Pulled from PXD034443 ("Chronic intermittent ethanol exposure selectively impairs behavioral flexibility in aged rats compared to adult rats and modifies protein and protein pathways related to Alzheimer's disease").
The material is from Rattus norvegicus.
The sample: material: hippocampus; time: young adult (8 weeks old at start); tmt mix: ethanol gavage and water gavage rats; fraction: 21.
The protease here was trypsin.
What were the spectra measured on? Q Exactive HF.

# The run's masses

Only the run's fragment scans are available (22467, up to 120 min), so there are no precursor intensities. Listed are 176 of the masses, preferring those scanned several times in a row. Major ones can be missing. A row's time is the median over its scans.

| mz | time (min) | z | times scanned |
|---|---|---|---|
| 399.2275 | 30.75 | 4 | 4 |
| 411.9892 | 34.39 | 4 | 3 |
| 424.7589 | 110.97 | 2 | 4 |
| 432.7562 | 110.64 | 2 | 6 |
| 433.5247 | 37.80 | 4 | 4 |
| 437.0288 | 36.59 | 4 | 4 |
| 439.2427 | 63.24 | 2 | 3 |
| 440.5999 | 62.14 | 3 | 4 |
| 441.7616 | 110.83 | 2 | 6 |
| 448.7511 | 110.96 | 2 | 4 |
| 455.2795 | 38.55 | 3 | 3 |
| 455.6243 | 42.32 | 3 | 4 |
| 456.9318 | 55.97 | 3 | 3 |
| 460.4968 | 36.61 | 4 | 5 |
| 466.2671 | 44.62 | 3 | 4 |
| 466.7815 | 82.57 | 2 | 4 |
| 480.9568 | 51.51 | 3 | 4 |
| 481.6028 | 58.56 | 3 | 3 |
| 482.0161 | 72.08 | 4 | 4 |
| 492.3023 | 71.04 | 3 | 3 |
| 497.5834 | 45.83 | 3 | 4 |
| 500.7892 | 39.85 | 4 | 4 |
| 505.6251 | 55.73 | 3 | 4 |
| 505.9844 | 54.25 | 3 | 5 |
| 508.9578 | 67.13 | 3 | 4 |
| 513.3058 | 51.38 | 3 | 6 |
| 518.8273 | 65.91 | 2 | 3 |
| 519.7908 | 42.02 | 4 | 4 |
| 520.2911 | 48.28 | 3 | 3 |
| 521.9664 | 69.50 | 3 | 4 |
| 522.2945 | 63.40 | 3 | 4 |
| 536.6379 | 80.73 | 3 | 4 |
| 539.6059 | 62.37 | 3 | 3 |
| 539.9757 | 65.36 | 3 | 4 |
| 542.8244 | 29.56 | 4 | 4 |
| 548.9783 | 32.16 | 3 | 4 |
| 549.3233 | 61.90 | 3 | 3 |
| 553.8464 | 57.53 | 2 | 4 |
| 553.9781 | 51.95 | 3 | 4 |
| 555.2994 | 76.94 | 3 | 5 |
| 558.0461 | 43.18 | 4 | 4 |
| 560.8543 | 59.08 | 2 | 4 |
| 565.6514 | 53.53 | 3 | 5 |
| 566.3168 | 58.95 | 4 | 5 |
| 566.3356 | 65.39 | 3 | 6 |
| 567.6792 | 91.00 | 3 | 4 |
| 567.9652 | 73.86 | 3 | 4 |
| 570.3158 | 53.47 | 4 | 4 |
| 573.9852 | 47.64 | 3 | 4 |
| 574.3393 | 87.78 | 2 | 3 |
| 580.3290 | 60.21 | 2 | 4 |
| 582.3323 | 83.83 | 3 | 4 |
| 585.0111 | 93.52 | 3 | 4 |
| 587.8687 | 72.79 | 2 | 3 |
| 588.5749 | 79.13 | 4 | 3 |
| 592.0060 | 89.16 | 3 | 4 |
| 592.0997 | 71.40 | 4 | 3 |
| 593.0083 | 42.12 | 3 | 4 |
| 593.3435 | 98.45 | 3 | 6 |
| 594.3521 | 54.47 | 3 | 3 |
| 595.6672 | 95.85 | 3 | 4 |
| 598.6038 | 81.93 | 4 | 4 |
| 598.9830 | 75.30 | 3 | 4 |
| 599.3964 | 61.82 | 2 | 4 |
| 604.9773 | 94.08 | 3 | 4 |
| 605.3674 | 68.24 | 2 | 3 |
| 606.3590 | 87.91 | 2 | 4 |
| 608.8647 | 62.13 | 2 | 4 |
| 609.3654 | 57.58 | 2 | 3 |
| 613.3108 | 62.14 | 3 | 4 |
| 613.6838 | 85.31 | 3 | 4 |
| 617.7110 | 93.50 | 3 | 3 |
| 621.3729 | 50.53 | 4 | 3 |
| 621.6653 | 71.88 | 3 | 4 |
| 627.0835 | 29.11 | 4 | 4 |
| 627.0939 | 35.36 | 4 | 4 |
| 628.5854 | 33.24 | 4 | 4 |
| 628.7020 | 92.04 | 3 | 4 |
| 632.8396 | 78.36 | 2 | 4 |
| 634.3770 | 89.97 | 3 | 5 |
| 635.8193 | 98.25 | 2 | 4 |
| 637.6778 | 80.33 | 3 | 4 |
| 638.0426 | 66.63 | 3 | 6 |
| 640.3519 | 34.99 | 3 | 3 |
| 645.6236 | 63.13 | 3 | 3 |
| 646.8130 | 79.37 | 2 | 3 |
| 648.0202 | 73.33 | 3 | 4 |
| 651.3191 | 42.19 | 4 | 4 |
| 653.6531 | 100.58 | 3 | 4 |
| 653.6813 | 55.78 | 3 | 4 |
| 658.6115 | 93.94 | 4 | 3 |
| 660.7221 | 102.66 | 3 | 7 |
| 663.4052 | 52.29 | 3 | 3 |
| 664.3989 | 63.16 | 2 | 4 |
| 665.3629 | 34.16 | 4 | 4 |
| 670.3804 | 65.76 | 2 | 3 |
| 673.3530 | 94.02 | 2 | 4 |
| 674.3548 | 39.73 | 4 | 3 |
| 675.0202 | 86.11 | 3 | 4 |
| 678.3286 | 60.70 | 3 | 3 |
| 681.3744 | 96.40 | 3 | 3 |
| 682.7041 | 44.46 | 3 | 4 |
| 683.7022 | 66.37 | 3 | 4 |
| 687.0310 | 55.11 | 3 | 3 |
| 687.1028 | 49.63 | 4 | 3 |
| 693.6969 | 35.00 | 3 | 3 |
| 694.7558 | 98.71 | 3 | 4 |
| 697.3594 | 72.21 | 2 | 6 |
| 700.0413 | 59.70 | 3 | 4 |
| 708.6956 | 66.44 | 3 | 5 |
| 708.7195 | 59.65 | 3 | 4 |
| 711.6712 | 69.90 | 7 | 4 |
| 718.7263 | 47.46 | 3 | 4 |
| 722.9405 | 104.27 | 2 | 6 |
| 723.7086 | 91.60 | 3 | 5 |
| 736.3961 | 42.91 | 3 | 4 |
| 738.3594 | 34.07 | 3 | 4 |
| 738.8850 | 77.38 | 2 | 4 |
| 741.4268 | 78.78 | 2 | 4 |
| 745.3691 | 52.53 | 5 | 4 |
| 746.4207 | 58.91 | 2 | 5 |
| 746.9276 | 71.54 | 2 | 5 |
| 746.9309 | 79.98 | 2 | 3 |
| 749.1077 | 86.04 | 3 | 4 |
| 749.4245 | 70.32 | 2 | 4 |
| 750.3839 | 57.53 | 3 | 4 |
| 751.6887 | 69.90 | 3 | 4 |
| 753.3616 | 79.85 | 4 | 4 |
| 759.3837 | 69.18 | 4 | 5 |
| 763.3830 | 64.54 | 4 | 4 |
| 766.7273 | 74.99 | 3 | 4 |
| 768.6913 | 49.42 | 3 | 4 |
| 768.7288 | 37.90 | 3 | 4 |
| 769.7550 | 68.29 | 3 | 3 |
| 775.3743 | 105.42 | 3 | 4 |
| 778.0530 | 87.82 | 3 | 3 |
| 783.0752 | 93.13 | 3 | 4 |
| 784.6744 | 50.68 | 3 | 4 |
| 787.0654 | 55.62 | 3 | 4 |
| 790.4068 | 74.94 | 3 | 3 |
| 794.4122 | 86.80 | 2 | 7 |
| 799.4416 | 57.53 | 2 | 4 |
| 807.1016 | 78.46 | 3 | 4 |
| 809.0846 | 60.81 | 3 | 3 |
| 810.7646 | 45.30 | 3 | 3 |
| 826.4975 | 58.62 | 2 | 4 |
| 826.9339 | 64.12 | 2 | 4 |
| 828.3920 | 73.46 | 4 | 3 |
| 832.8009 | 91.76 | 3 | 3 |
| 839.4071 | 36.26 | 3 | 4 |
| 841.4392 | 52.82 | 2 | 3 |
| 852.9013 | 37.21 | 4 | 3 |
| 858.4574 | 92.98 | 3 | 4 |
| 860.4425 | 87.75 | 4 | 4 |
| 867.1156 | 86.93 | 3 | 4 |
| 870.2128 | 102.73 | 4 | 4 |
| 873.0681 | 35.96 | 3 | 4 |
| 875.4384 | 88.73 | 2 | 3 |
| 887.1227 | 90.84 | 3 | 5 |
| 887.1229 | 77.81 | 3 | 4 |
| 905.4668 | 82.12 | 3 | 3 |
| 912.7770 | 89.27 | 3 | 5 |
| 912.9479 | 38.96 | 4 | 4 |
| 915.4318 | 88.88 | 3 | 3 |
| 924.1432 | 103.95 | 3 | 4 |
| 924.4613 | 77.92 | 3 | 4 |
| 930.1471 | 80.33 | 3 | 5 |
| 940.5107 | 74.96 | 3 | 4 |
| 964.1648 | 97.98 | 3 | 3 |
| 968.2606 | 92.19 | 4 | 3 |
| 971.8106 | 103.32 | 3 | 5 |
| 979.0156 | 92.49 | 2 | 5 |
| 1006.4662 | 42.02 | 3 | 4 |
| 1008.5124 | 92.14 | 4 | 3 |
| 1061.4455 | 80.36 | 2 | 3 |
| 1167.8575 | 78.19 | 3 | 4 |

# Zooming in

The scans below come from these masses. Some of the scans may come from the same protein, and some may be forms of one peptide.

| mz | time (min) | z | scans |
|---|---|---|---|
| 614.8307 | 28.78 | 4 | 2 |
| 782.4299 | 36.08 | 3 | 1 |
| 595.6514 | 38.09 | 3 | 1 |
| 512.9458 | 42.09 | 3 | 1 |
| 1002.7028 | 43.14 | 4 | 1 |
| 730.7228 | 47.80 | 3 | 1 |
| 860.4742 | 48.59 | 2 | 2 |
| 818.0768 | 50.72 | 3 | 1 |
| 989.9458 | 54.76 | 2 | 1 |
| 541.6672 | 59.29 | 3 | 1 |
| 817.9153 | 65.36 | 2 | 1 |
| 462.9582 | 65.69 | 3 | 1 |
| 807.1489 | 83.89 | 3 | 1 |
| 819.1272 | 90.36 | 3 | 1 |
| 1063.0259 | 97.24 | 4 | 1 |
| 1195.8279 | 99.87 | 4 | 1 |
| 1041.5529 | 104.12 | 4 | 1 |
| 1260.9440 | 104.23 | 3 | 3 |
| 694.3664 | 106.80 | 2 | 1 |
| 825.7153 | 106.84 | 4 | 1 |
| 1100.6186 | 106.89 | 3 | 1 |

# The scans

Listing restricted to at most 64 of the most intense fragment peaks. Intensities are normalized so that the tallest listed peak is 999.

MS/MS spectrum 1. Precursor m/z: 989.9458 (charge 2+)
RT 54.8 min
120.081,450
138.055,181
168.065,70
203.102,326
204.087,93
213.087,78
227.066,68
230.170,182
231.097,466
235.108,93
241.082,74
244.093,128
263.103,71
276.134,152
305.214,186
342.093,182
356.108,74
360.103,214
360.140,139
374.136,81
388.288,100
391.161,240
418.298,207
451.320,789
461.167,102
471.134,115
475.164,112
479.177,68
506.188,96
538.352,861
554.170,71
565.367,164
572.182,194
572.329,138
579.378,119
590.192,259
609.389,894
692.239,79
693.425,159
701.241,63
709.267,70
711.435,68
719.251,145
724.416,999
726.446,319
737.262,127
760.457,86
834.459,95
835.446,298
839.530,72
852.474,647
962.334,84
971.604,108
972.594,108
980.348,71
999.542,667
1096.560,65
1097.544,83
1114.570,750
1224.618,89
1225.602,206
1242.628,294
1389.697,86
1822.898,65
Ions assigned: 451.32 is y1 +K[TMTpro], 538.35 is y2 +S, 609.39 is y3 +A, 724.42 is y4 +D, 852.47 is y5 +Q, 999.54 is y6 +F, 1114.57 is y7 +D, 1242.63 is y8 +Q, 1389.70 is y9 +F, 231.10 is b2 +TE, 360.14 is b3 +E, 475.16 is b4 +D, 590.19 is b5 +D, 737.26 is b6 +F, 980.35 is b8 +QD, 834.46 is y5-H2O, 835.45 is y5-NH3, 1096.56 is y7-H2O, 1097.54 is y7-NH3, 1224.62 is y8-H2O, 1225.60 is y8-NH3, 213.09 is b2-H2O, 572.18 is b5-H2O, 719.25 is b6-H2O, 962.33 is b8-H2O, 203.10 is a2, 709.27 is a6, 235.11 is int DF-CO, 244.09 is int QD, 263.10 is int DF, 276.13 is int FQ, 342.09 is int EDD-H2O, 360.10 is int EDD, 391.16 is int DFQ, 506.19 is int DDFQ, 120.08 is imm F, 305.21 is whole tag
Peptide matches: {"TEEDDFQDFQDASK[TMTpro]": 0.99}

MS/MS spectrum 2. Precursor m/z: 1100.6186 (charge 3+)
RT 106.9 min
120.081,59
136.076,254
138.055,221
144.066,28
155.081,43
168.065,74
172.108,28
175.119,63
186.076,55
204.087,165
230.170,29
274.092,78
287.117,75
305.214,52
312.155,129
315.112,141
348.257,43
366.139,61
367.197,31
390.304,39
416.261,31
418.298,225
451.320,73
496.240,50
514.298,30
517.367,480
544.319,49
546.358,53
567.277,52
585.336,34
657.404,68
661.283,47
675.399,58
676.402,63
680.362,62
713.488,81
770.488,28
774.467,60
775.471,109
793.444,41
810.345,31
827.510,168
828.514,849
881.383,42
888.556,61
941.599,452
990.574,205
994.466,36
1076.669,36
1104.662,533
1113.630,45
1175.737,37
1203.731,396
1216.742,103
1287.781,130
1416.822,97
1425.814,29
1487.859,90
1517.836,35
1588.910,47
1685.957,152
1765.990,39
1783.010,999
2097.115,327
Ions assigned: 175.12 is y1 +R, 416.26 is y3 +LQ, 544.32 is y4 +Q, 657.40 is y5 +L, 770.49 is y6 +I, 827.51 is y7 +G, 990.57 is y8 +Y, 1216.74 is y10 +LL, 1287.78 is y11 +A, 1416.82 is y12 +E, 1487.86 is y13 +A, 1588.91 is y14 +T, 1685.96 is y15 +P, 1783.01 is y16 +P, 2097.12 is y19 +PGC[Carbamidomethyl], 418.30 is b1 +[TMTpro]-I, 517.37 is b2 +V, 713.49 is b4 +PV, 828.51 is b5 +D, 941.60 is b6 +I, 1104.66 is b7 +Y, 1203.73 is b8 +V, 1517.84 is b11 +PGC[Carbamidomethyl], 1765.99 is y16-NH3, 390.30 is a1, 1076.67 is a7, 1175.74 is a8, 155.08 is int PG, 312.16 is int PVD, 315.11 is int PGC[Carbamidomethyl], 367.20 is int PPTA, 496.24 is int PPTAE, 567.28 is int PPTAEA, 136.08 is imm Y, 305.21 is whole tag
Peptide matches: {"[TMTpro]-IVPVDIYVPGC[Carbamidomethyl]PPTAEALLYGILQLQR": 0.99}

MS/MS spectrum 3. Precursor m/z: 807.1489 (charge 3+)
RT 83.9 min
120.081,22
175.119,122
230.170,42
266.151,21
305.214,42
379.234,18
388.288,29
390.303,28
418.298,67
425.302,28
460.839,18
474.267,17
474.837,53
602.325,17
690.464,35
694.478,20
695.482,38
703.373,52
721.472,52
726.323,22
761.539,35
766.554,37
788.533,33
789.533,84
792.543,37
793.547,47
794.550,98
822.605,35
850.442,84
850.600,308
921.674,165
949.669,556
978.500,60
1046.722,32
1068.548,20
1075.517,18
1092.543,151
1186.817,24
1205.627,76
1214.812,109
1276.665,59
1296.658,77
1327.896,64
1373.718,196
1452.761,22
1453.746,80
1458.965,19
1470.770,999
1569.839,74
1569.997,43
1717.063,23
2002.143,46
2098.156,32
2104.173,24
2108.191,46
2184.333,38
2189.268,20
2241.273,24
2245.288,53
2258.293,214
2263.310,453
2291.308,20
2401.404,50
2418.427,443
Ions assigned: 175.12 is y1 +R, 474.27 is y4 +ALD, 602.33 is y5 +Q, 703.37 is y6 +T, 850.44 is y7 +F, 978.50 is y8 +Q, 1092.54 is y9 +N, 1205.63 is y10 +I, 1276.67 is y11 +A, 1373.72 is y12 +P, 1470.77 is y13 +P, 1569.84 is y14 +V, 2002.14 is y15 +K[TMTpro], 418.30 is b1 +[TMTpro]-L, 850.60 is b2 +K[TMTpro], 949.67 is b3 +V, 1046.72 is b4 +P, 1214.81 is b6 +PA, 1327.90 is b7 +I, 721.47 is b8^2+ +N, 1570.00 is b9 +Q, 1717.06 is b10 +F, 1075.52 is y9-NH3, 1452.76 is y13-H2O, 1453.75 is y13-NH3, 390.30 is a1, 822.61 is a2, 921.67 is a3, 1186.82 is a6, 266.15 is int PPA, 379.23 is int PPAI, 120.08 is imm F, 305.21 is whole tag
Peptide matches: {"[TMTpro]-LK[TMTpro]VPPAINQFTQALDR": 0.99}

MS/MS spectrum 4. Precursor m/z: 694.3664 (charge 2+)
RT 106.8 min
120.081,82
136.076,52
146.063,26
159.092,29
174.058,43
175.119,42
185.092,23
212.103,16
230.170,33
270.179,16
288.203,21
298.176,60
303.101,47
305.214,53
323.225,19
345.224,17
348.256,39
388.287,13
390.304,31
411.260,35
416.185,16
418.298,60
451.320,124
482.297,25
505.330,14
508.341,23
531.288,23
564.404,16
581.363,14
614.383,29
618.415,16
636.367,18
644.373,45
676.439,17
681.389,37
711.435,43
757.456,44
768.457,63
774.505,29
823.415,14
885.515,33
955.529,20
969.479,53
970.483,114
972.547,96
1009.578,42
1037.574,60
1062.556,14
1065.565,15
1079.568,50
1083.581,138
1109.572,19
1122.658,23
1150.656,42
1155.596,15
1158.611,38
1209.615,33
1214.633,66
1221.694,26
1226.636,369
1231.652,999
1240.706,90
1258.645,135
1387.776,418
Ions assigned: 175.12 is y1 +R, 288.20 is y2 +I, 531.29 is y4 +NE, 644.37 is y5 +L, 757.46 is y6 +L, 885.52 is y7 +Q, 972.55 is y8 +S, 174.06 is b1 +[Acetyl]-M, 303.10 is b2 +E, 416.19 is b3 +L, 955.53 is y8-NH3, 146.06 is a1
Peptide matches: {"[Acetyl]-MELSQLLNEIR": 0.90}

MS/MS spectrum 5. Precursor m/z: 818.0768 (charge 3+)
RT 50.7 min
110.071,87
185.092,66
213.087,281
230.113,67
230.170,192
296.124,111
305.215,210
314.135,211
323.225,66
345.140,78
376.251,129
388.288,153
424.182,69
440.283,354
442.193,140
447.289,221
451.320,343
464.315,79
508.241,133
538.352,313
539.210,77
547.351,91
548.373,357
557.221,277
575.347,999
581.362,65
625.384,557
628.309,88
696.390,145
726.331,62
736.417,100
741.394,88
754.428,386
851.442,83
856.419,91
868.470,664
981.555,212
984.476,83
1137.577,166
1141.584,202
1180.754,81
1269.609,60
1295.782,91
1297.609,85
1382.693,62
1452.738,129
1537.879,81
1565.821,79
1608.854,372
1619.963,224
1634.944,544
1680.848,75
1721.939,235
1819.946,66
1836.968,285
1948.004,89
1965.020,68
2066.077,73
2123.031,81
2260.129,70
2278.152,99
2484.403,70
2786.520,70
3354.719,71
Ions assigned: 451.32 is y1 +K[TMTpro], 538.35 is y2 +S, 625.38 is y3 +S, 754.43 is y4 +E, 868.47 is y5 +N, 981.56 is y6 +L, 1141.58 is y7 +C[Carbamidomethyl], 736.42 is y4-H2O, 851.44 is y5-NH3, 296.12 is int PDT-H2O, 314.14 is int PDT, 345.14 is int DTQ, 442.19 is int PDTQ, 557.22 is int PDTQD, 305.22 is whole tag
Peptide matches: {"[TMTpro]-SSPDTQDLYC[Carbamidomethyl]LNESSK[TMTpro]": 0.90}

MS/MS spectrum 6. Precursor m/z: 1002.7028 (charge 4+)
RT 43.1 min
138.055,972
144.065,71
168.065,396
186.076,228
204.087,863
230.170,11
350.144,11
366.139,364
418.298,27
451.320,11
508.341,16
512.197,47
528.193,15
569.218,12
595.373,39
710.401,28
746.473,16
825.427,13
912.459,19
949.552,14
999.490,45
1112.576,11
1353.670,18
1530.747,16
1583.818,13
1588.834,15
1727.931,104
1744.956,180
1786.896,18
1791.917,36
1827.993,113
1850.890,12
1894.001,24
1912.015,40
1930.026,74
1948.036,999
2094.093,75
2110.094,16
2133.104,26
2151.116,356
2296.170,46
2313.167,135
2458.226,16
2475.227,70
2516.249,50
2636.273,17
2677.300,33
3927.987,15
Ions assigned: 451.32 is y1 +K[TMTpro], 508.34 is y2 +G, 595.37 is y3 +S, 710.40 is y4 +D, 825.43 is y5 +D, 912.46 is y6 +S, 999.49 is y7 +S, 1112.58 is y8 +I, 418.30 is b1 +[TMTpro]-I, 746.47 is b4 +TNI, 138.06 is ox HexNAc fragment, 144.07 is ox HexNAc fragment, 168.07 is ox HexNAc-2H2O, 186.08 is ox HexNAc-H2O, 204.09 is ox HexNAc, 366.14 is ox HexHexNAc, 512.20 is ox HexHexNAcFuc, 528.19 is ox Hex2HexNAc, 1744.96 is Y0, 1948.04 is Y1, 2094.09 is Y1+Fuc, 2151.12 is Y2, 2313.17 is Y3, 2475.23 is Y4
Peptide matches: {"[TMTpro]-ITNISSDDSGK[TMTpro] with an N-glycan of about 2263 Da, composition not settled": 0.90}

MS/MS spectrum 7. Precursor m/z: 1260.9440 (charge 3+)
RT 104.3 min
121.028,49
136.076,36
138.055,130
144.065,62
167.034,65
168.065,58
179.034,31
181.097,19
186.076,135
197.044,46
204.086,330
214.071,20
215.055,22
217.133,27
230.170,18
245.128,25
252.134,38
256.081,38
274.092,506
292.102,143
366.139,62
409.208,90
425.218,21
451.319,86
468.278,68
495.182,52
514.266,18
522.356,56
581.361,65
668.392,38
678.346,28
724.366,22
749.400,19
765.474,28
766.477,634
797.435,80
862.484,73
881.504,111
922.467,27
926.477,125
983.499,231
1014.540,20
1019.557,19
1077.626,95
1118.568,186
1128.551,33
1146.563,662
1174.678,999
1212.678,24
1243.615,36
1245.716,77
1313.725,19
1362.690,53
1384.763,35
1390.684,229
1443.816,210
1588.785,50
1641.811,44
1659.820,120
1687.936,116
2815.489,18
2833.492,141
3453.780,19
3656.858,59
Ions assigned: 451.32 is y1 +K[TMTpro], 522.36 is y2 +A, 766.48 is y4 +PF, 881.50 is y5 +D, 1077.63 is y7 +PV, 1174.68 is y8 +P, 1245.72 is y9 +A, 1443.82 is y11 +PT, 1687.94 is y13 +PF, 468.28 is b1 +[TMTpro]-Y, 581.36 is b2 +L, 668.39 is b3 +S, 797.44 is b4 +E, 926.48 is b5 +E, 983.50 is b6 +G, 1146.56 is b7 +Y, 1243.62 is b8 +P, 1390.68 is b9 +F, 1588.79 is b11 +PT, 1659.82 is b12 +A, 1118.57 is y18-NH3^2+, 1128.55 is b7-H2O, 1641.81 is b12-H2O, 1362.69 is a9, 138.06 is ox HexNAc fragment, 144.07 is ox HexNAc fragment, 168.07 is ox HexNAc-2H2O, 186.08 is ox HexNAc-H2O, 204.09 is ox HexNAc, 274.09 is ox NeuAc-H2O, 292.10 is ox NeuAc, 366.14 is ox HexHexNAc, 2833.49 is Y0, 217.13 is int PF-CO, 245.13 is int PF, 409.21 is int PPVD, 514.27 is int PFPTA, 136.08 is imm Y
Peptide matches: {"[TMTpro]-YLSEEGYPFPTAPPVDPFAK[TMTpro] plus O-linked sugar of composition HexNAc1Hex1NeuAc2 (+947.323 Da), site not determined": 0.90}

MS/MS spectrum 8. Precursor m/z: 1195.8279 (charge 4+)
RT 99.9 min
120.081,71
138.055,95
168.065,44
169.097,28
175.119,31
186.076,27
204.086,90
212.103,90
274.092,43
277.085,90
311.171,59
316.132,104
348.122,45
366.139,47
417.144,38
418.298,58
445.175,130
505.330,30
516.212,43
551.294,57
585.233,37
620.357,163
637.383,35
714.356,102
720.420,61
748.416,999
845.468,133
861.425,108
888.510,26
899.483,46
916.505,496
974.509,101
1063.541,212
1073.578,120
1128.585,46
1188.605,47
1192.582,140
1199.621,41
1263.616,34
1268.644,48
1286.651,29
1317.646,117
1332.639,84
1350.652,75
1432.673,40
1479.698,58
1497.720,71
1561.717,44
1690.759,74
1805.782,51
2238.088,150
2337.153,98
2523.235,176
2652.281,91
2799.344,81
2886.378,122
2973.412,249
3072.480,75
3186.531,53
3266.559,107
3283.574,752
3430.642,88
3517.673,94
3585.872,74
Ions assigned: 175.12 is y1 +R, 551.29 is y4 +TFQ, 714.36 is y5 +Y, 861.43 is y6 +F, 974.51 is y7 +L, 1073.58 is y8 +V, 1188.61 is y9 +D, 1317.65 is y10 +E, 1432.67 is y11 +D, 1561.72 is y12 +E, 1690.76 is y13 +E, 1805.78 is y14 +D, 2238.09 is y15 +K[TMTpro], 2337.15 is y16 +V, 2523.24 is y17 +W, 2652.28 is y18 +E, 2799.34 is y19 +F, 2886.38 is y20 +S, 2973.41 is y21 +S, 3072.48 is y22 +V, 3186.53 is y23 +N, 3283.57 is y24 +P, 3430.64 is y25 +F, 3517.67 is y26 +S, 418.30 is b1 +[TMTpro]-L, 505.33 is b2 +S, 620.36 is b3 +D, 748.42 is b4 +Q, 845.47 is b5 +P, 916.51 is b6 +A, 1063.54 is b7 +M[Oxidation], 1192.58 is b8 +E, 1263.62 is b9 +A, 1350.65 is b10 +S, 1497.72 is b11 +F, 3266.56 is y24-NH3, 899.48 is b6-NH3, 1128.59 is b8-CH4SO, 1199.62 is b9-CH4SO, 1286.65 is b10-CH4SO, 1332.64 is b10-H2O, 1479.70 is b11-H2O, 720.42 is a4, 888.51 is a6, 169.10 is int PA, 212.10 is int PN, 277.09 is int M[Oxidation]E, 311.17 is int PNV, 316.13 is int PAM[Oxidation], 348.12 is int AM[Oxidation]E, 445.18 is int PAM[Oxidation]E, 516.21 is int PAM[Oxidation]EA, 120.08 is imm F
Peptide matches: {"[TMTpro]-LSDQPAM[Oxidation]EASFPNVSSFEWVK[TMTpro]DEEDEDVLFYTFQR": 0.99}

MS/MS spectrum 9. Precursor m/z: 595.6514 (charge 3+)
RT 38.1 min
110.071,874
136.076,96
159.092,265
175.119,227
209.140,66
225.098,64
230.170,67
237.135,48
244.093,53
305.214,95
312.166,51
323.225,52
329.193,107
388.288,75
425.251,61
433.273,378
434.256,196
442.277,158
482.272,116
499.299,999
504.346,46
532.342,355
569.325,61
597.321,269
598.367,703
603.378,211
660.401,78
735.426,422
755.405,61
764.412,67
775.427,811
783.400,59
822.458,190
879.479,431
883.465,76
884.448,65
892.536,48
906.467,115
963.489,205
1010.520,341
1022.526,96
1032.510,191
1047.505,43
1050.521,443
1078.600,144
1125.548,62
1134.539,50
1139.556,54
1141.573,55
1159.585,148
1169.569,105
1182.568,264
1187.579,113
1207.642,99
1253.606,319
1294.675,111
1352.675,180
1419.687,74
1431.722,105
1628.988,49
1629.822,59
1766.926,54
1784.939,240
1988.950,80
Ions assigned: 175.12 is y1 +R, 442.28 is y4 +PGI, 499.30 is y5 +G, 598.37 is y6 +V, 735.43 is y7 +H, 822.46 is y8 +S, 879.48 is y9 +G, 1010.52 is y10 +M, 1125.55 is y11 +D, 1182.57 is y12 +G, 1253.61 is y13 +A, 1352.68 is y14 +V, 433.27 is b1 +[TMTpro]-Q, 532.34 is b2 +V, 603.38 is b3 +A, 660.40 is b4 +G, 775.43 is b5 +D, 906.47 is b6 +M, 963.49 is b7 +G, 1050.52 is b8 +S, 1187.58 is b9 +H, 425.25 is y4-NH3, 482.27 is y5-NH3, 1032.51 is b8-H2O, 1169.57 is b9-H2O, 504.35 is a2, 1022.53 is a8, 1159.59 is a9, 1784.94 is parent, 209.14 is int HV-CO, 225.10 is int SH, 237.14 is int HV, 244.09 is int AGD, 110.07 is imm H, 305.21 is whole tag
Peptide matches: {"[TMTpro]-QVAGDMGSHVGPGIR": 0.99}

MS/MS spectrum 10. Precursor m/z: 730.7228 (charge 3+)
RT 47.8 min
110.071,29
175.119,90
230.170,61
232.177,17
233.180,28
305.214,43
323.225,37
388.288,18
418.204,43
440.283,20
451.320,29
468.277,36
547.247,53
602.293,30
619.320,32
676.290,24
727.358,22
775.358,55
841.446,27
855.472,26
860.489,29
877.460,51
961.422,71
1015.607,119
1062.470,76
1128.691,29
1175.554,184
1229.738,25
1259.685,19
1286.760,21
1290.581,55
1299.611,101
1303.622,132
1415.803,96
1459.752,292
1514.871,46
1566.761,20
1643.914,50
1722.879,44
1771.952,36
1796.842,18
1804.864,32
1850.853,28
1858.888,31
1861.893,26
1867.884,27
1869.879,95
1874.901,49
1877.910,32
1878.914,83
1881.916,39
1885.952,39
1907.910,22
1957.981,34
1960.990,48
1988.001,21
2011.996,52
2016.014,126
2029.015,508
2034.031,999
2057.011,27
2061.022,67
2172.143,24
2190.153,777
Ions assigned: 175.12 is y1 +R, 418.20 is y3 +NE, 547.25 is y4 +E, 676.29 is y5 +E, 775.36 is y6 +V, 961.42 is y8 +GE, 1062.47 is y9 +T, 1175.55 is y10 +L, 1290.58 is y11 +D, 1722.88 is y12 +K[TMTpro], 468.28 is b1 +[TMTpro]-Y, 1015.61 is b3 +K[TMTpro]D, 1128.69 is b4 +L, 1229.74 is b5 +T, 1286.76 is b6 +G, 1415.80 is b7 +E, 1514.87 is b8 +V, 1643.91 is b9 +E, 440.28 is a1, 2190.15 is parent, 305.21 is whole tag
Peptide matches: {"[TMTpro]-YK[TMTpro]DLTGEVEENER": 0.99}

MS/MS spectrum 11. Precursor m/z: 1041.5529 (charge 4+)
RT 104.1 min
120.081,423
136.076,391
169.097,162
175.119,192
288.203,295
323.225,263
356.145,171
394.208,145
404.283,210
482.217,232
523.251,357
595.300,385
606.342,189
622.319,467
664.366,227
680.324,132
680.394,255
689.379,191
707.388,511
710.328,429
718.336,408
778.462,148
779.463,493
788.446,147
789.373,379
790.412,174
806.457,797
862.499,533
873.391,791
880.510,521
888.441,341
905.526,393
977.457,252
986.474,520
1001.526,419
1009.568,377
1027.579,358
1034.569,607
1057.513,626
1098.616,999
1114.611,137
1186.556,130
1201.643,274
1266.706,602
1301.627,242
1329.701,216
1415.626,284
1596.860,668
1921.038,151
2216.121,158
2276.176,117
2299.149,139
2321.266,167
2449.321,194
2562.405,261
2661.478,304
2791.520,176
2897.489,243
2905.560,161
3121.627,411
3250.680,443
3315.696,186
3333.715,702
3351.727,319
Ions assigned: 175.12 is y1 +R, 288.20 is y2 +I, 718.34 is y6, 789.37 is y7 +A, 888.44 is y8 +V, 1001.53 is y9 +L, 1114.61 is y10 +I, 1201.64 is y11 +S, 1329.70 is y12 +Q, 1596.86 is y15 +PAV, 1921.04 is y19, 2276.18 is y22 +PEE, 2897.49 is y28, 404.28 is b1 +[TMTpro]-V, 680.39 is b3 +EF, 779.46 is b4 +V, 880.51 is b5 +T, 1027.58 is b6 +F, 1098.62 is b7 +A, 1266.71 is b9 +PA, 862.50 is b5-H2O, 1009.57 is b6-H2O, 169.10 is int AP, 356.15 is int PEE, 394.21 is int PPAQ, 523.25 is int PPAQE, 622.32 is int PPAQEV, 120.08 is imm F
Peptide matches: {"[TMTpro]-VEFVTFAPAPPAQEVPEEPVGAPAVQSILVAGEEDIR": 0.99}

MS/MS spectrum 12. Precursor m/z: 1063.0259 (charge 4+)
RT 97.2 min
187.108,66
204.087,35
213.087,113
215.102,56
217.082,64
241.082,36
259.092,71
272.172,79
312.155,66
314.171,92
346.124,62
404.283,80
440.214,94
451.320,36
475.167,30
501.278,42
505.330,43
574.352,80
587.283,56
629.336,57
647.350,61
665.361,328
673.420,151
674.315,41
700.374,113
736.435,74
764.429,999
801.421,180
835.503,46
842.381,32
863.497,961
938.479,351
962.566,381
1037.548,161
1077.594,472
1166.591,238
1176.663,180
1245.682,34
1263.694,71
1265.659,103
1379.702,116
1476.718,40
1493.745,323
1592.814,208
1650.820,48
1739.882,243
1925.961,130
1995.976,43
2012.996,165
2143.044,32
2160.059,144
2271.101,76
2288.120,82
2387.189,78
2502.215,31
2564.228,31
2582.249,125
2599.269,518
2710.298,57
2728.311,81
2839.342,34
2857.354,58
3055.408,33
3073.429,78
Ions assigned: 272.17 is y2 +PR, 501.28 is y4 +TQ, 629.34 is y5 +Q, 700.37 is y6 +A, 801.42 is y7 +T, 938.48 is y8 +H, 1037.55 is y9 +V, 1166.59 is y10 +E, 1265.66 is y11 +V, 1379.70 is y12 +N, 1493.75 is y13 +N, 1592.81 is y14 +V, 1739.88 is y15 +F, 1925.96 is y16 +W, 2013.00 is y17 +S, 2160.06 is y18 +F, 2288.12 is y19 +Q, 2387.19 is y20 +V, 2502.22 is y21 +D, 2599.27 is y22 +P, 2728.31 is y23 +E, 2857.35 is y24 +E, 3073.43 is y26 +SE, 404.28 is b1 +[TMTpro]-V, 505.33 is b2 +T, 665.36 is b3 +C[Carbamidomethyl], 764.43 is b4 +V, 863.50 is b5 +V, 962.57 is b6 +V, 1077.59 is b7 +D, 1176.66 is b8 +V, 1263.69 is b9 +S, 1650.82 is b12 +EEE, 1476.72 is y13-NH3, 1995.98 is y17-NH3, 2143.04 is y18-NH3, 2271.10 is y19-NH3, 2582.25 is y22-NH3, 2710.30 is y23-H2O, 2839.34 is y24-H2O, 3055.41 is y26-H2O, 647.35 is b3-H2O, 1245.68 is b9-H2O, 736.44 is a4, 835.50 is a5, 187.11 is int VS, 213.09 is int PD, 215.10 is int VD, 217.08 is int SE, 241.08 is int EE-H2O, 259.09 is int EE, 312.16 is int PDV, 314.17 is int VVD, 346.12 is int SEE, 440.21 is int PDVQ, 475.17 is int SEEE, 587.28 is int PDVQF, 674.32 is int PDVQFS
Peptide matches: {"[TMTpro]-VTC[Carbamidomethyl]VVVDVSEEEPDVQFSWFVNNVEVHTAQTQPR": 0.99}

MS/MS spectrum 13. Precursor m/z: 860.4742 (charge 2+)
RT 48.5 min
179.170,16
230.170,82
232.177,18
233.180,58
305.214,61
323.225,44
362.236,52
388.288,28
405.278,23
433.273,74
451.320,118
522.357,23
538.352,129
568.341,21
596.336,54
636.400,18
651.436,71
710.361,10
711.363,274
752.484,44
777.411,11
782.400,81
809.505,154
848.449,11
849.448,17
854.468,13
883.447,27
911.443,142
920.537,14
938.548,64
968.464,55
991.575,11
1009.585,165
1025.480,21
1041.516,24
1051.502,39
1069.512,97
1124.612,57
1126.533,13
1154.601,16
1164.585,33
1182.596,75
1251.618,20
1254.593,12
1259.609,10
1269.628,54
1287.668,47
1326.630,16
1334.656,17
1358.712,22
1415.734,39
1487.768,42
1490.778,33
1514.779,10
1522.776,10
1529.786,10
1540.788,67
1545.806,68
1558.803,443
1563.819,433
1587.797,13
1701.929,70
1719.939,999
Ions assigned: 451.32 is y1 +K[TMTpro], 538.35 is y2 +S, 651.44 is y3 +L, 752.48 is y4 +T, 809.51 is y5 +G, 938.55 is y6 +Q[Deamidated], 1009.59 is y7 +A, 1124.61 is y8 +D, 1287.67 is y9 +Y, 1358.71 is y10 +A, 362.24 is b1 +[TMTpro]-G, 433.27 is b2 +A, 596.34 is b3 +Y, 711.36 is b4 +D, 782.40 is b5 +A, 911.44 is b6 +Q[Deamidated], 968.46 is b7 +G, 1069.51 is b8 +T, 1182.60 is b9 +L, 1269.63 is b10 +S, 920.54 is y6-H2O, 991.58 is y7-H2O, 1051.50 is b8-H2O, 1164.59 is b9-H2O, 1251.62 is b10-H2O, 405.28 is a2, 568.34 is a3, 883.45 is a6, 1041.52 is a8, 1154.60 is a9, 1719.94 is parent, 305.21 is whole tag
Peptide matches: {"[TMTpro]-GAYDAQ[Deamidated]GTLSK[TMTpro]": 0.99}

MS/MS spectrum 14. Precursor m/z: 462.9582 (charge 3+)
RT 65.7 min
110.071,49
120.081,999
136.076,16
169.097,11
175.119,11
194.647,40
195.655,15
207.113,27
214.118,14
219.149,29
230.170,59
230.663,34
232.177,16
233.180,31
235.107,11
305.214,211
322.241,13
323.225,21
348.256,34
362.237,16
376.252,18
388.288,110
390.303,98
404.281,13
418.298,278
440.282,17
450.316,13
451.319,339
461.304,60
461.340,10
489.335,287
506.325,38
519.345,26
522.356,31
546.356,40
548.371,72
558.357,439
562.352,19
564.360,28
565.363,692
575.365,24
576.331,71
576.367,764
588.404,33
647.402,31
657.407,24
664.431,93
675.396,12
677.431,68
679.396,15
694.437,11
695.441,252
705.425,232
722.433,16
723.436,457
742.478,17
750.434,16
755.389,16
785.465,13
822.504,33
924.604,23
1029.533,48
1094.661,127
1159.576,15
Ions assigned: 451.32 is y1 +K[TMTpro], 565.36 is y2 +N, 664.43 is y3 +V, 418.30 is b1 +[TMTpro]-I, 489.34 is b2 +A, 576.37 is b3 +S, 723.44 is b4 +F, 822.50 is b5 +V, 647.40 is y3-NH3, 558.36 is b3-H2O, 705.43 is b4-H2O, 390.30 is a1, 461.34 is a2, 548.37 is a3, 695.44 is a4, 207.11 is int SF-CO, 214.12 is int VN, 235.11 is int SF, 120.08 is imm F, 305.21 is whole tag
Peptide matches: {"[TMTpro]-IASFVNK[TMTpro]": 0.99}

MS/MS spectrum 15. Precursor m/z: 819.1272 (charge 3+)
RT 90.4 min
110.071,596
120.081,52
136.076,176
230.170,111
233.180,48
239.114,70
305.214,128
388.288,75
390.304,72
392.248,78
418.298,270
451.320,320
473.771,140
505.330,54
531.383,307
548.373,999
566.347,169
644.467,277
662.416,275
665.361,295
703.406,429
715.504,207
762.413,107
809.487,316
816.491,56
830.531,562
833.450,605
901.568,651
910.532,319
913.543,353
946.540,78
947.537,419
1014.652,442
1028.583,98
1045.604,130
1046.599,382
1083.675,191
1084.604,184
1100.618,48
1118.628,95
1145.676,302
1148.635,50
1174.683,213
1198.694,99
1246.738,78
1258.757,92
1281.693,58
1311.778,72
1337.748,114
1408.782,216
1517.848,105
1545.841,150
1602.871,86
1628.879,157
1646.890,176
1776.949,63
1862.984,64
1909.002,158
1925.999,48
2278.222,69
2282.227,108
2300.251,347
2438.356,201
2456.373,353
Ions assigned: 451.32 is y1 +K[TMTpro], 548.37 is y2 +P, 662.42 is y3 +N, 809.49 is y4 +F, 910.53 is y5 +T, 1118.63 is y7 +AH, 1281.69 is y8 +Y, 418.30 is b1 +[TMTpro]-L, 531.38 is b2 +I, 644.47 is b3 +L, 715.50 is b4 +A, 830.53 is b5 +D, 901.57 is b6 +A, 1014.65 is b7 +L, 1174.68 is b8 +C[Carbamidomethyl], 1337.75 is b9 +Y, 1408.78 is b10 +A, 1545.84 is b11 +H, 1646.89 is b12 +T, 1100.62 is y7-H2O, 1628.88 is b12-H2O, 390.30 is a1, 1517.85 is a11, 239.11 is int HT, 110.07 is imm H, 120.08 is imm F, 136.08 is imm Y, 305.21 is whole tag
Peptide matches: {"[TMTpro]-LILADALC[Carbamidomethyl]YAHTFNPK[TMTpro]": 0.99}
Further peaks fit a co-eluting peptide: [TMTpro]-SLC[Carbamidomethyl]PALVVILGNPIHDK[TMTpro] (3+, m/z 818.82): 505.33 is b2, 566.35 is y2, 665.36 is b3, 703.41 is y3, 762.41 is b4, 816.49 is y4, 833.45 is b5, 913.54 is y5, 946.54 is b6, 1045.60 is b7, 1084.60 is y7

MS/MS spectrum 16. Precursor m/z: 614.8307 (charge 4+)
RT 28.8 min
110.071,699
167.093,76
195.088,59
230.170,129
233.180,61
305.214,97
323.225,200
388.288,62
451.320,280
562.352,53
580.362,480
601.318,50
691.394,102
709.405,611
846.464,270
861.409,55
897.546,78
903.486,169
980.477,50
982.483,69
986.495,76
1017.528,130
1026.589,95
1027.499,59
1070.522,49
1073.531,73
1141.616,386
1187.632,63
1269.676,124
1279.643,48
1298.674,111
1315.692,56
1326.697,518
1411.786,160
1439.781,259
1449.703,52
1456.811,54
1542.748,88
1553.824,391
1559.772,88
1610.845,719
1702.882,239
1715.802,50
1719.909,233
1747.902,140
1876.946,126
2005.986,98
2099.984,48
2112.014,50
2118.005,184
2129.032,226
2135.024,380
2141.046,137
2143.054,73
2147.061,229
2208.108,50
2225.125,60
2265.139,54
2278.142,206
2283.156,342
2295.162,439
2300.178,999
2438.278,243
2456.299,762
Ions assigned: 451.32 is y1 +K[TMTpro], 580.36 is y2 +E, 709.41 is y3 +E, 846.46 is y4 +H, 903.49 is y5 +G, 1017.53 is y6 +N, 1187.63 is y8 +GL, 1315.69 is y9 +Q, 1559.77 is y11 +ED, 897.55 is b2 +[TMTpro]-C[Carbamidomethyl]K[TMTpro], 1026.59 is b3 +E, 1141.62 is b4 +D, 1269.68 is b5 +Q, 1326.70 is b6 +G, 1439.78 is b7 +L, 1553.82 is b8 +N, 1610.85 is b9 +G, 1747.90 is b10 +H, 1876.95 is b11 +E, 2005.99 is b12 +E, 562.35 is y2-H2O, 691.39 is y3-H2O, 1298.67 is y9-NH3, 1542.75 is y11-NH3, 1411.79 is a7, 1719.91 is a10, 2456.30 is parent, 167.09 is int GH-CO, 195.09 is int GH, 110.07 is imm H, 305.21 is whole tag
Peptide matches: {"[TMTpro]-C[Carbamidomethyl]K[TMTpro]EDQGLNGHEEK[TMTpro]": 0.99}

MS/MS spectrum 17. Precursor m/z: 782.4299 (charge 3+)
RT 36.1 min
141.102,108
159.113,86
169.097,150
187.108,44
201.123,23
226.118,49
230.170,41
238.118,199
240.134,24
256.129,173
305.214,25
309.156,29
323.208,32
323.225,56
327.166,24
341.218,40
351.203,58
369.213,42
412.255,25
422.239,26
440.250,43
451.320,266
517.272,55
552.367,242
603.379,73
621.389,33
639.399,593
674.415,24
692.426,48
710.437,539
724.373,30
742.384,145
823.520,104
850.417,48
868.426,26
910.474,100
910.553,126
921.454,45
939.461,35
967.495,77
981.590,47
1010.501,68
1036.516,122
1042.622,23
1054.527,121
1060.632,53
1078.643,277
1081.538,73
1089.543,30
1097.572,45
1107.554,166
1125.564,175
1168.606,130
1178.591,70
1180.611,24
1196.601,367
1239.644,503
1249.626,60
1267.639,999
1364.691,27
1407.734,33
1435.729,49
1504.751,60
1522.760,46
Ions assigned: 451.32 is y1 +K[TMTpro], 552.37 is y2 +T, 639.40 is y3 +S, 710.44 is y4 +A, 823.52 is y5 +L, 910.55 is y6 +S, 981.59 is y7 +A, 1078.64 is y8 +P, 187.11 is b2 +SV, 517.27 is b5 +SSR, 742.38 is b7 +PQ, 910.47 is b9 +PA, 967.50 is b10 +G, 1054.53 is b11 +S, 1125.56 is b12 +A, 1196.60 is b13 +A, 1267.64 is b14 +A, 1364.69 is b15 +P, 1435.73 is b16 +A, 1522.76 is b17 +S, 621.39 is y3-H2O, 692.43 is y4-H2O, 1060.63 is y8-H2O, 169.10 is b2-H2O, 256.13 is b3-H2O, 724.37 is b7-H2O, 1036.52 is b11-H2O, 1107.55 is b12-H2O, 1178.59 is b13-H2O, 1249.63 is b14-H2O, 1504.75 is b17-H2O, 159.11 is a2, 1097.57 is a12, 1168.61 is a13, 1239.64 is a14, 1407.73 is a16, 201.12 is int SL, 226.12 is int PQ, 240.13 is int AAP, 327.17 is int APAS, 369.21 is int PASL, 440.25 is int PASLA, 305.21 is whole tag
Peptide matches: {"SVSSRPQPAGSAAAPASLASTK[TMTpro]": 0.99}

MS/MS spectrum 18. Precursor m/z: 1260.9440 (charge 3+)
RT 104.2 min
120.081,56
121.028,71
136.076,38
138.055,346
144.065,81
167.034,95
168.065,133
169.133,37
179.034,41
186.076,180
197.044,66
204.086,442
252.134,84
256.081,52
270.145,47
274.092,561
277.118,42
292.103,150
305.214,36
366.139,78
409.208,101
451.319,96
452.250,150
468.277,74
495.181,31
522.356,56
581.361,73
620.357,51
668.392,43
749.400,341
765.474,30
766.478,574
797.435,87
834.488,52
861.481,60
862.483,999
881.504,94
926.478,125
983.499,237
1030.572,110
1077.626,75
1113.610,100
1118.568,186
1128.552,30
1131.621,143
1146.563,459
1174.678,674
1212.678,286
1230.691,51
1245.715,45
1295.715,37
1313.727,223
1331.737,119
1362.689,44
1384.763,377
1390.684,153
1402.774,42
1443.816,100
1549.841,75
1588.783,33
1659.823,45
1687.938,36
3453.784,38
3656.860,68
Ions assigned: no assignments
Peptide matches: unknown

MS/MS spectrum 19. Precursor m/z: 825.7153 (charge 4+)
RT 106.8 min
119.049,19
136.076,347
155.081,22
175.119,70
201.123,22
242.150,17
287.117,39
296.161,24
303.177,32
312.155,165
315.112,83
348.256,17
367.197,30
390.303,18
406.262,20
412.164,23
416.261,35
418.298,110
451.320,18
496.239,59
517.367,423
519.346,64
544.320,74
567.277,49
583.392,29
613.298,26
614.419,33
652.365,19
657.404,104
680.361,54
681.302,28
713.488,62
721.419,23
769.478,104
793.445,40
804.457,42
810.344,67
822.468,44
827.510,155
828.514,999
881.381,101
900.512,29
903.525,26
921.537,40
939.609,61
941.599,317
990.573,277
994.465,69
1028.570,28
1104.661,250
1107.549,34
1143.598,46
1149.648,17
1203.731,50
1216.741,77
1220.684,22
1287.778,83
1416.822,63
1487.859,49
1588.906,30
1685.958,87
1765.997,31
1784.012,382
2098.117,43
The same neutral mass as scan 2, in a different charge state and at about the same time. The peaks in common include scan 2's y7, y8, y10, y11, y12, y13, y14 and y15.
Ions assigned: 175.12 is y1 +R, 303.18 is y2 +Q, 416.26 is y3 +L, 544.32 is y4 +Q, 657.40 is y5 +L, 827.51 is y7 +GI, 990.57 is y8 +Y, 1216.74 is y10 +LL, 1287.78 is y11 +A, 1416.82 is y12 +E, 1487.86 is y13 +A, 1588.91 is y14 +T, 1685.96 is y15 +P, 418.30 is b1 +[TMTpro]-I, 517.37 is b2 +V, 614.42 is b3 +P, 713.49 is b4 +V, 828.51 is b5 +D, 941.60 is b6 +I, 1104.66 is b7 +Y, 1203.73 is b8 +V, 1766.00 is y16-NH3, 390.30 is a1, 155.08 is int PG, 242.15 is int LQ, 296.16 is int PPT, 312.16 is int PVD, 315.11 is int PGC[Carbamidomethyl], 367.20 is int PPTA, 412.16 is int PGC[Carbamidomethyl]P, 496.24 is int PPTAE, 567.28 is int PPTAEA, 136.08 is imm Y
Peptide matches: {"[TMTpro]-IVPVDIYVPGC[Carbamidomethyl]PPTAEALLYGILQLQR": 0.99}

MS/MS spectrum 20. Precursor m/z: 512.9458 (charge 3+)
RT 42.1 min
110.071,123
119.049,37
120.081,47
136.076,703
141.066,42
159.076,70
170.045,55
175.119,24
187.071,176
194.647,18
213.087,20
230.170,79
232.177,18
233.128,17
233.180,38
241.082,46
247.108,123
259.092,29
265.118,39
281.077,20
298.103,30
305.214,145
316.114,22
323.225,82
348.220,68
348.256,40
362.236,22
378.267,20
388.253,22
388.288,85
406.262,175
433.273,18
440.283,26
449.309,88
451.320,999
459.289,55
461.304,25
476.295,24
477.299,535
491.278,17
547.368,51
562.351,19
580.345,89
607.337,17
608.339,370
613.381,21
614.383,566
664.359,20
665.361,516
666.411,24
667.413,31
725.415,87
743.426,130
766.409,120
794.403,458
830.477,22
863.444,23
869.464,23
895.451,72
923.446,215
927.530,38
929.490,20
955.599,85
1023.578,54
Ions assigned: 451.32 is y1 +K[TMTpro], 614.38 is y2 +Y, 743.43 is y3 +E, 929.49 is y5 +GE, 406.26 is b1 +[TMTpro]-T, 477.30 is b2 +A, 608.34 is b3 +M, 665.36 is b4 +G, 794.40 is b5 +E, 923.45 is b6 +E, 725.42 is y3-H2O, 459.29 is b2-H2O, 378.27 is a1, 449.31 is a2, 580.35 is a3, 766.41 is a5, 895.45 is a6, 159.08 is int GE-CO, 187.07 is int GE, 241.08 is int EE-H2O, 259.09 is int EE, 298.10 is int GEE-H2O, 316.11 is int GEE, 136.08 is imm Y, 305.21 is whole tag
Peptide matches: {"[TMTpro]-TAMGEEYK[TMTpro]": 0.99}

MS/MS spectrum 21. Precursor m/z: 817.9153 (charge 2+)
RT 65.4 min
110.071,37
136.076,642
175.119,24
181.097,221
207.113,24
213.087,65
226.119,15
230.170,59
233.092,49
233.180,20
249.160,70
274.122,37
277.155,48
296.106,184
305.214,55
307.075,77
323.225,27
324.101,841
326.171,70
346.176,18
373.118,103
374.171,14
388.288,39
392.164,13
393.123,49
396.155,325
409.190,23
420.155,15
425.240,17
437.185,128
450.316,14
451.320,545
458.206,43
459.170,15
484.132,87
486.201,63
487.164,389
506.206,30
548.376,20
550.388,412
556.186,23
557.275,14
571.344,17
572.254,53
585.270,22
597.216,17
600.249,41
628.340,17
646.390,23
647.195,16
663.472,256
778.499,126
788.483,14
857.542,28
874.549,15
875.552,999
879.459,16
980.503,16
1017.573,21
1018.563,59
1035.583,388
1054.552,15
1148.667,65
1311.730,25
Ions assigned: 451.32 is y1 +K[TMTpro], 550.39 is y2 +V, 663.47 is y3 +I, 778.50 is y4 +D, 875.55 is y5 +P, 1035.58 is y6 +C[Carbamidomethyl], 1148.67 is y7 +I, 1311.73 is y8 +Y, 324.10 is b2 +YC[Carbamidomethyl], 487.16 is b3 +Y, 600.25 is b4 +I, 857.54 is y5-H2O, 1017.57 is y6-H2O, 1018.56 is y6-NH3, 296.11 is a2, 459.17 is a3, 572.25 is a4, 213.09 is int PD, 249.16 is int YI-CO, 274.12 is int IC[Carbamidomethyl], 277.16 is int YI, 326.17 is int PDI, 373.12 is int C[Carbamidomethyl]PD, 425.24 is int PDIV, 437.19 is int C[Carbamidomethyl]YI, 486.20 is int IC[Carbamidomethyl]PD, 597.22 is int C[Carbamidomethyl]YIC[Carbamidomethyl], 136.08 is imm Y, 305.21 is whole tag
Peptide matches: {"YC[Carbamidomethyl]YIC[Carbamidomethyl]PDIVK[TMTpro]": 0.99}

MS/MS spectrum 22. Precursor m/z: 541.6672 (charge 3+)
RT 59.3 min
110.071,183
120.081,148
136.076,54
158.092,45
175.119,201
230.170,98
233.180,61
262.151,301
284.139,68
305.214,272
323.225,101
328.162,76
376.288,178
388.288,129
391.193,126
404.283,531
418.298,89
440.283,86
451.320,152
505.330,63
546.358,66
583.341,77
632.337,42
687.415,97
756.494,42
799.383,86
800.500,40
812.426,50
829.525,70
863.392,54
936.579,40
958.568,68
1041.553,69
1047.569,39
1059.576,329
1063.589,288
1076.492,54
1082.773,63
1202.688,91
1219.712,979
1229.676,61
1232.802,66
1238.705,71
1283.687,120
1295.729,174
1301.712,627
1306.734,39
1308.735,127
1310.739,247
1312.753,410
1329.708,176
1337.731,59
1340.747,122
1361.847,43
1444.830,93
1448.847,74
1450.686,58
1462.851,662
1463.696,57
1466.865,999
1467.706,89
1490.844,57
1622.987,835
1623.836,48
Ions assigned: 175.12 is y1 +R, 262.15 is y2 +S, 391.19 is y3 +Q[Deamidated], 936.58 is y5 +LK[TMTpro], 1219.71 is y7 +PW, 404.28 is b1 +[TMTpro]-V, 687.42 is b3 +PW, 800.50 is b4 +L, 1232.80 is b5 +K[TMTpro], 1361.85 is b6 +Q[Deamidated], 158.09 is y1-NH3, 1202.69 is y7-NH3, 376.29 is a1, 1622.99 is parent, 829.53 is int PWLK[TMTpro], 958.57 is int PWLK[TMTpro]Q[Deamidated], 305.21 is whole tag
Peptide matches: {"[TMTpro]-VPWLK[TMTpro]Q[Deamidated]SR": 0.99}

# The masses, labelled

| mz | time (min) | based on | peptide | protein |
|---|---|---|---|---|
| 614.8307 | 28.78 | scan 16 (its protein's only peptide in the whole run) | [TMTpro]-C[Carbamidomethyl]K[TMTpro]EDQGLNGHEEK[TMTpro] | Paip2b (rests on one peptide) |
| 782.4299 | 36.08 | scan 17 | SVSSRPQPAGSAAAPASLASTK[TMTpro] | Synrg |
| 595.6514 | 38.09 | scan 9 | [TMTpro]-QVAGDMGSHVGPGIR | Tmem132a |
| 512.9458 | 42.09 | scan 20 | [TMTpro]-TAMGEEYK[TMTpro] | Wars1 |
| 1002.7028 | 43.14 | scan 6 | [TMTpro]-ITNISSDDSGK[TMTpro] carrying about 2263 Da of N-glycan of unsettled composition | Ntrk2 |
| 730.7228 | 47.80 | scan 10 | [TMTpro]-YK[TMTpro]DLTGEVEENER | Synrg |
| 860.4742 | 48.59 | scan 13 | [TMTpro]-GAYDAQ[Deamidated]GTLSK[TMTpro] | Mbp |
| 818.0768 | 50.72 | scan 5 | [TMTpro]-SSPDTQDLYC[Carbamidomethyl]LNESSK[TMTpro] | Ntrk2 |
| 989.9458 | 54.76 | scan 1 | TEEDDFQDFQDASK[TMTpro] | Synrg |
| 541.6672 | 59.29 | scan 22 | [TMTpro]-VPWLK[TMTpro]Q[Deamidated]SR | Mbp |
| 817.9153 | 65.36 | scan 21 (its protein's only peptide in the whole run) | YC[Carbamidomethyl]YIC[Carbamidomethyl]PDIVK[TMTpro] | Actr3b (rests on one peptide) |
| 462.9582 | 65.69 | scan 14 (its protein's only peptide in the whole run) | [TMTpro]-IASFVNK[TMTpro] | Elmo1 (rests on one peptide) |
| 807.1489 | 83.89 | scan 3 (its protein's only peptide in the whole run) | [TMTpro]-LK[TMTpro]VPPAINQFTQALDR | Rpl7a (rests on one peptide) |
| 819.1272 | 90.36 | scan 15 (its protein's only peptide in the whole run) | [TMTpro]-LILADALC[Carbamidomethyl]YAHTFNPK[TMTpro] | Lap3 (rests on one peptide) |
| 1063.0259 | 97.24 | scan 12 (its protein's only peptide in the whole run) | [TMTpro]-VTC[Carbamidomethyl]VVVDVSEEEPDVQFSWFVNNVEVHTAQTQPR | Igh-1a (rests on one peptide) |
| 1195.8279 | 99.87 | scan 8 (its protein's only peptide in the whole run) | [TMTpro]-LSDQPAM[Oxidation]EASFPNVSSFEWVK[TMTpro]DEEDEDVLFYTFQR | Prepl (rests on one peptide) |
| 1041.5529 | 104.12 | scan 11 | [TMTpro]-VEFVTFAPAPPAQEVPEEPVGAPAVQSILVAGEEDIR | Tmem132a |
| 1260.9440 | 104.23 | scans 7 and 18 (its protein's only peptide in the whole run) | [TMTpro]-YLSEEGYPFPTAPPVDPFAK[TMTpro] and O-linked sugar of composition HexNAc1Hex1NeuAc2 (+947.323 Da), position not fixed by the fragments | Frrs1l (rests on one peptide) |
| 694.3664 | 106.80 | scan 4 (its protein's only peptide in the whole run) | [Acetyl]-MELSQLLNEIR | Krt222 (rests on one peptide) |
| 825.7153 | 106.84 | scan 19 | [TMTpro]-IVPVDIYVPGC[Carbamidomethyl]PPTAEALLYGILQLQR | Ndufs7 |
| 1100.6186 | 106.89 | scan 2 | [TMTpro]-IVPVDIYVPGC[Carbamidomethyl]PPTAEALLYGILQLQR | Ndufs7 |

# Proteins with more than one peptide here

- Scans 1, 10 and 17: 3 peptides of Synergin gamma (Synrg, Q9JKC9). These scans cover residues 551-564, 736-757 and 1129-1141 of its 1329 residues.
- Scans 5 and 6: 2 peptides of BDNF/NT-3 growth factors receptor (Ntrk2, Q63604). These scans cover residues 167-182 and 252-262 of its 821 residues.
- Scans 9 and 11: 2 peptides of Transmembrane protein 132A (Tmem132a, G3V963). These scans cover residues 792-806 and 961-997 of its 1022 residues.
- Scans 13 and 22: 2 peptides of Myelin basic protein (Mbp, P02688). These scans cover residues 60-67 and 167-177 of its 195 residues.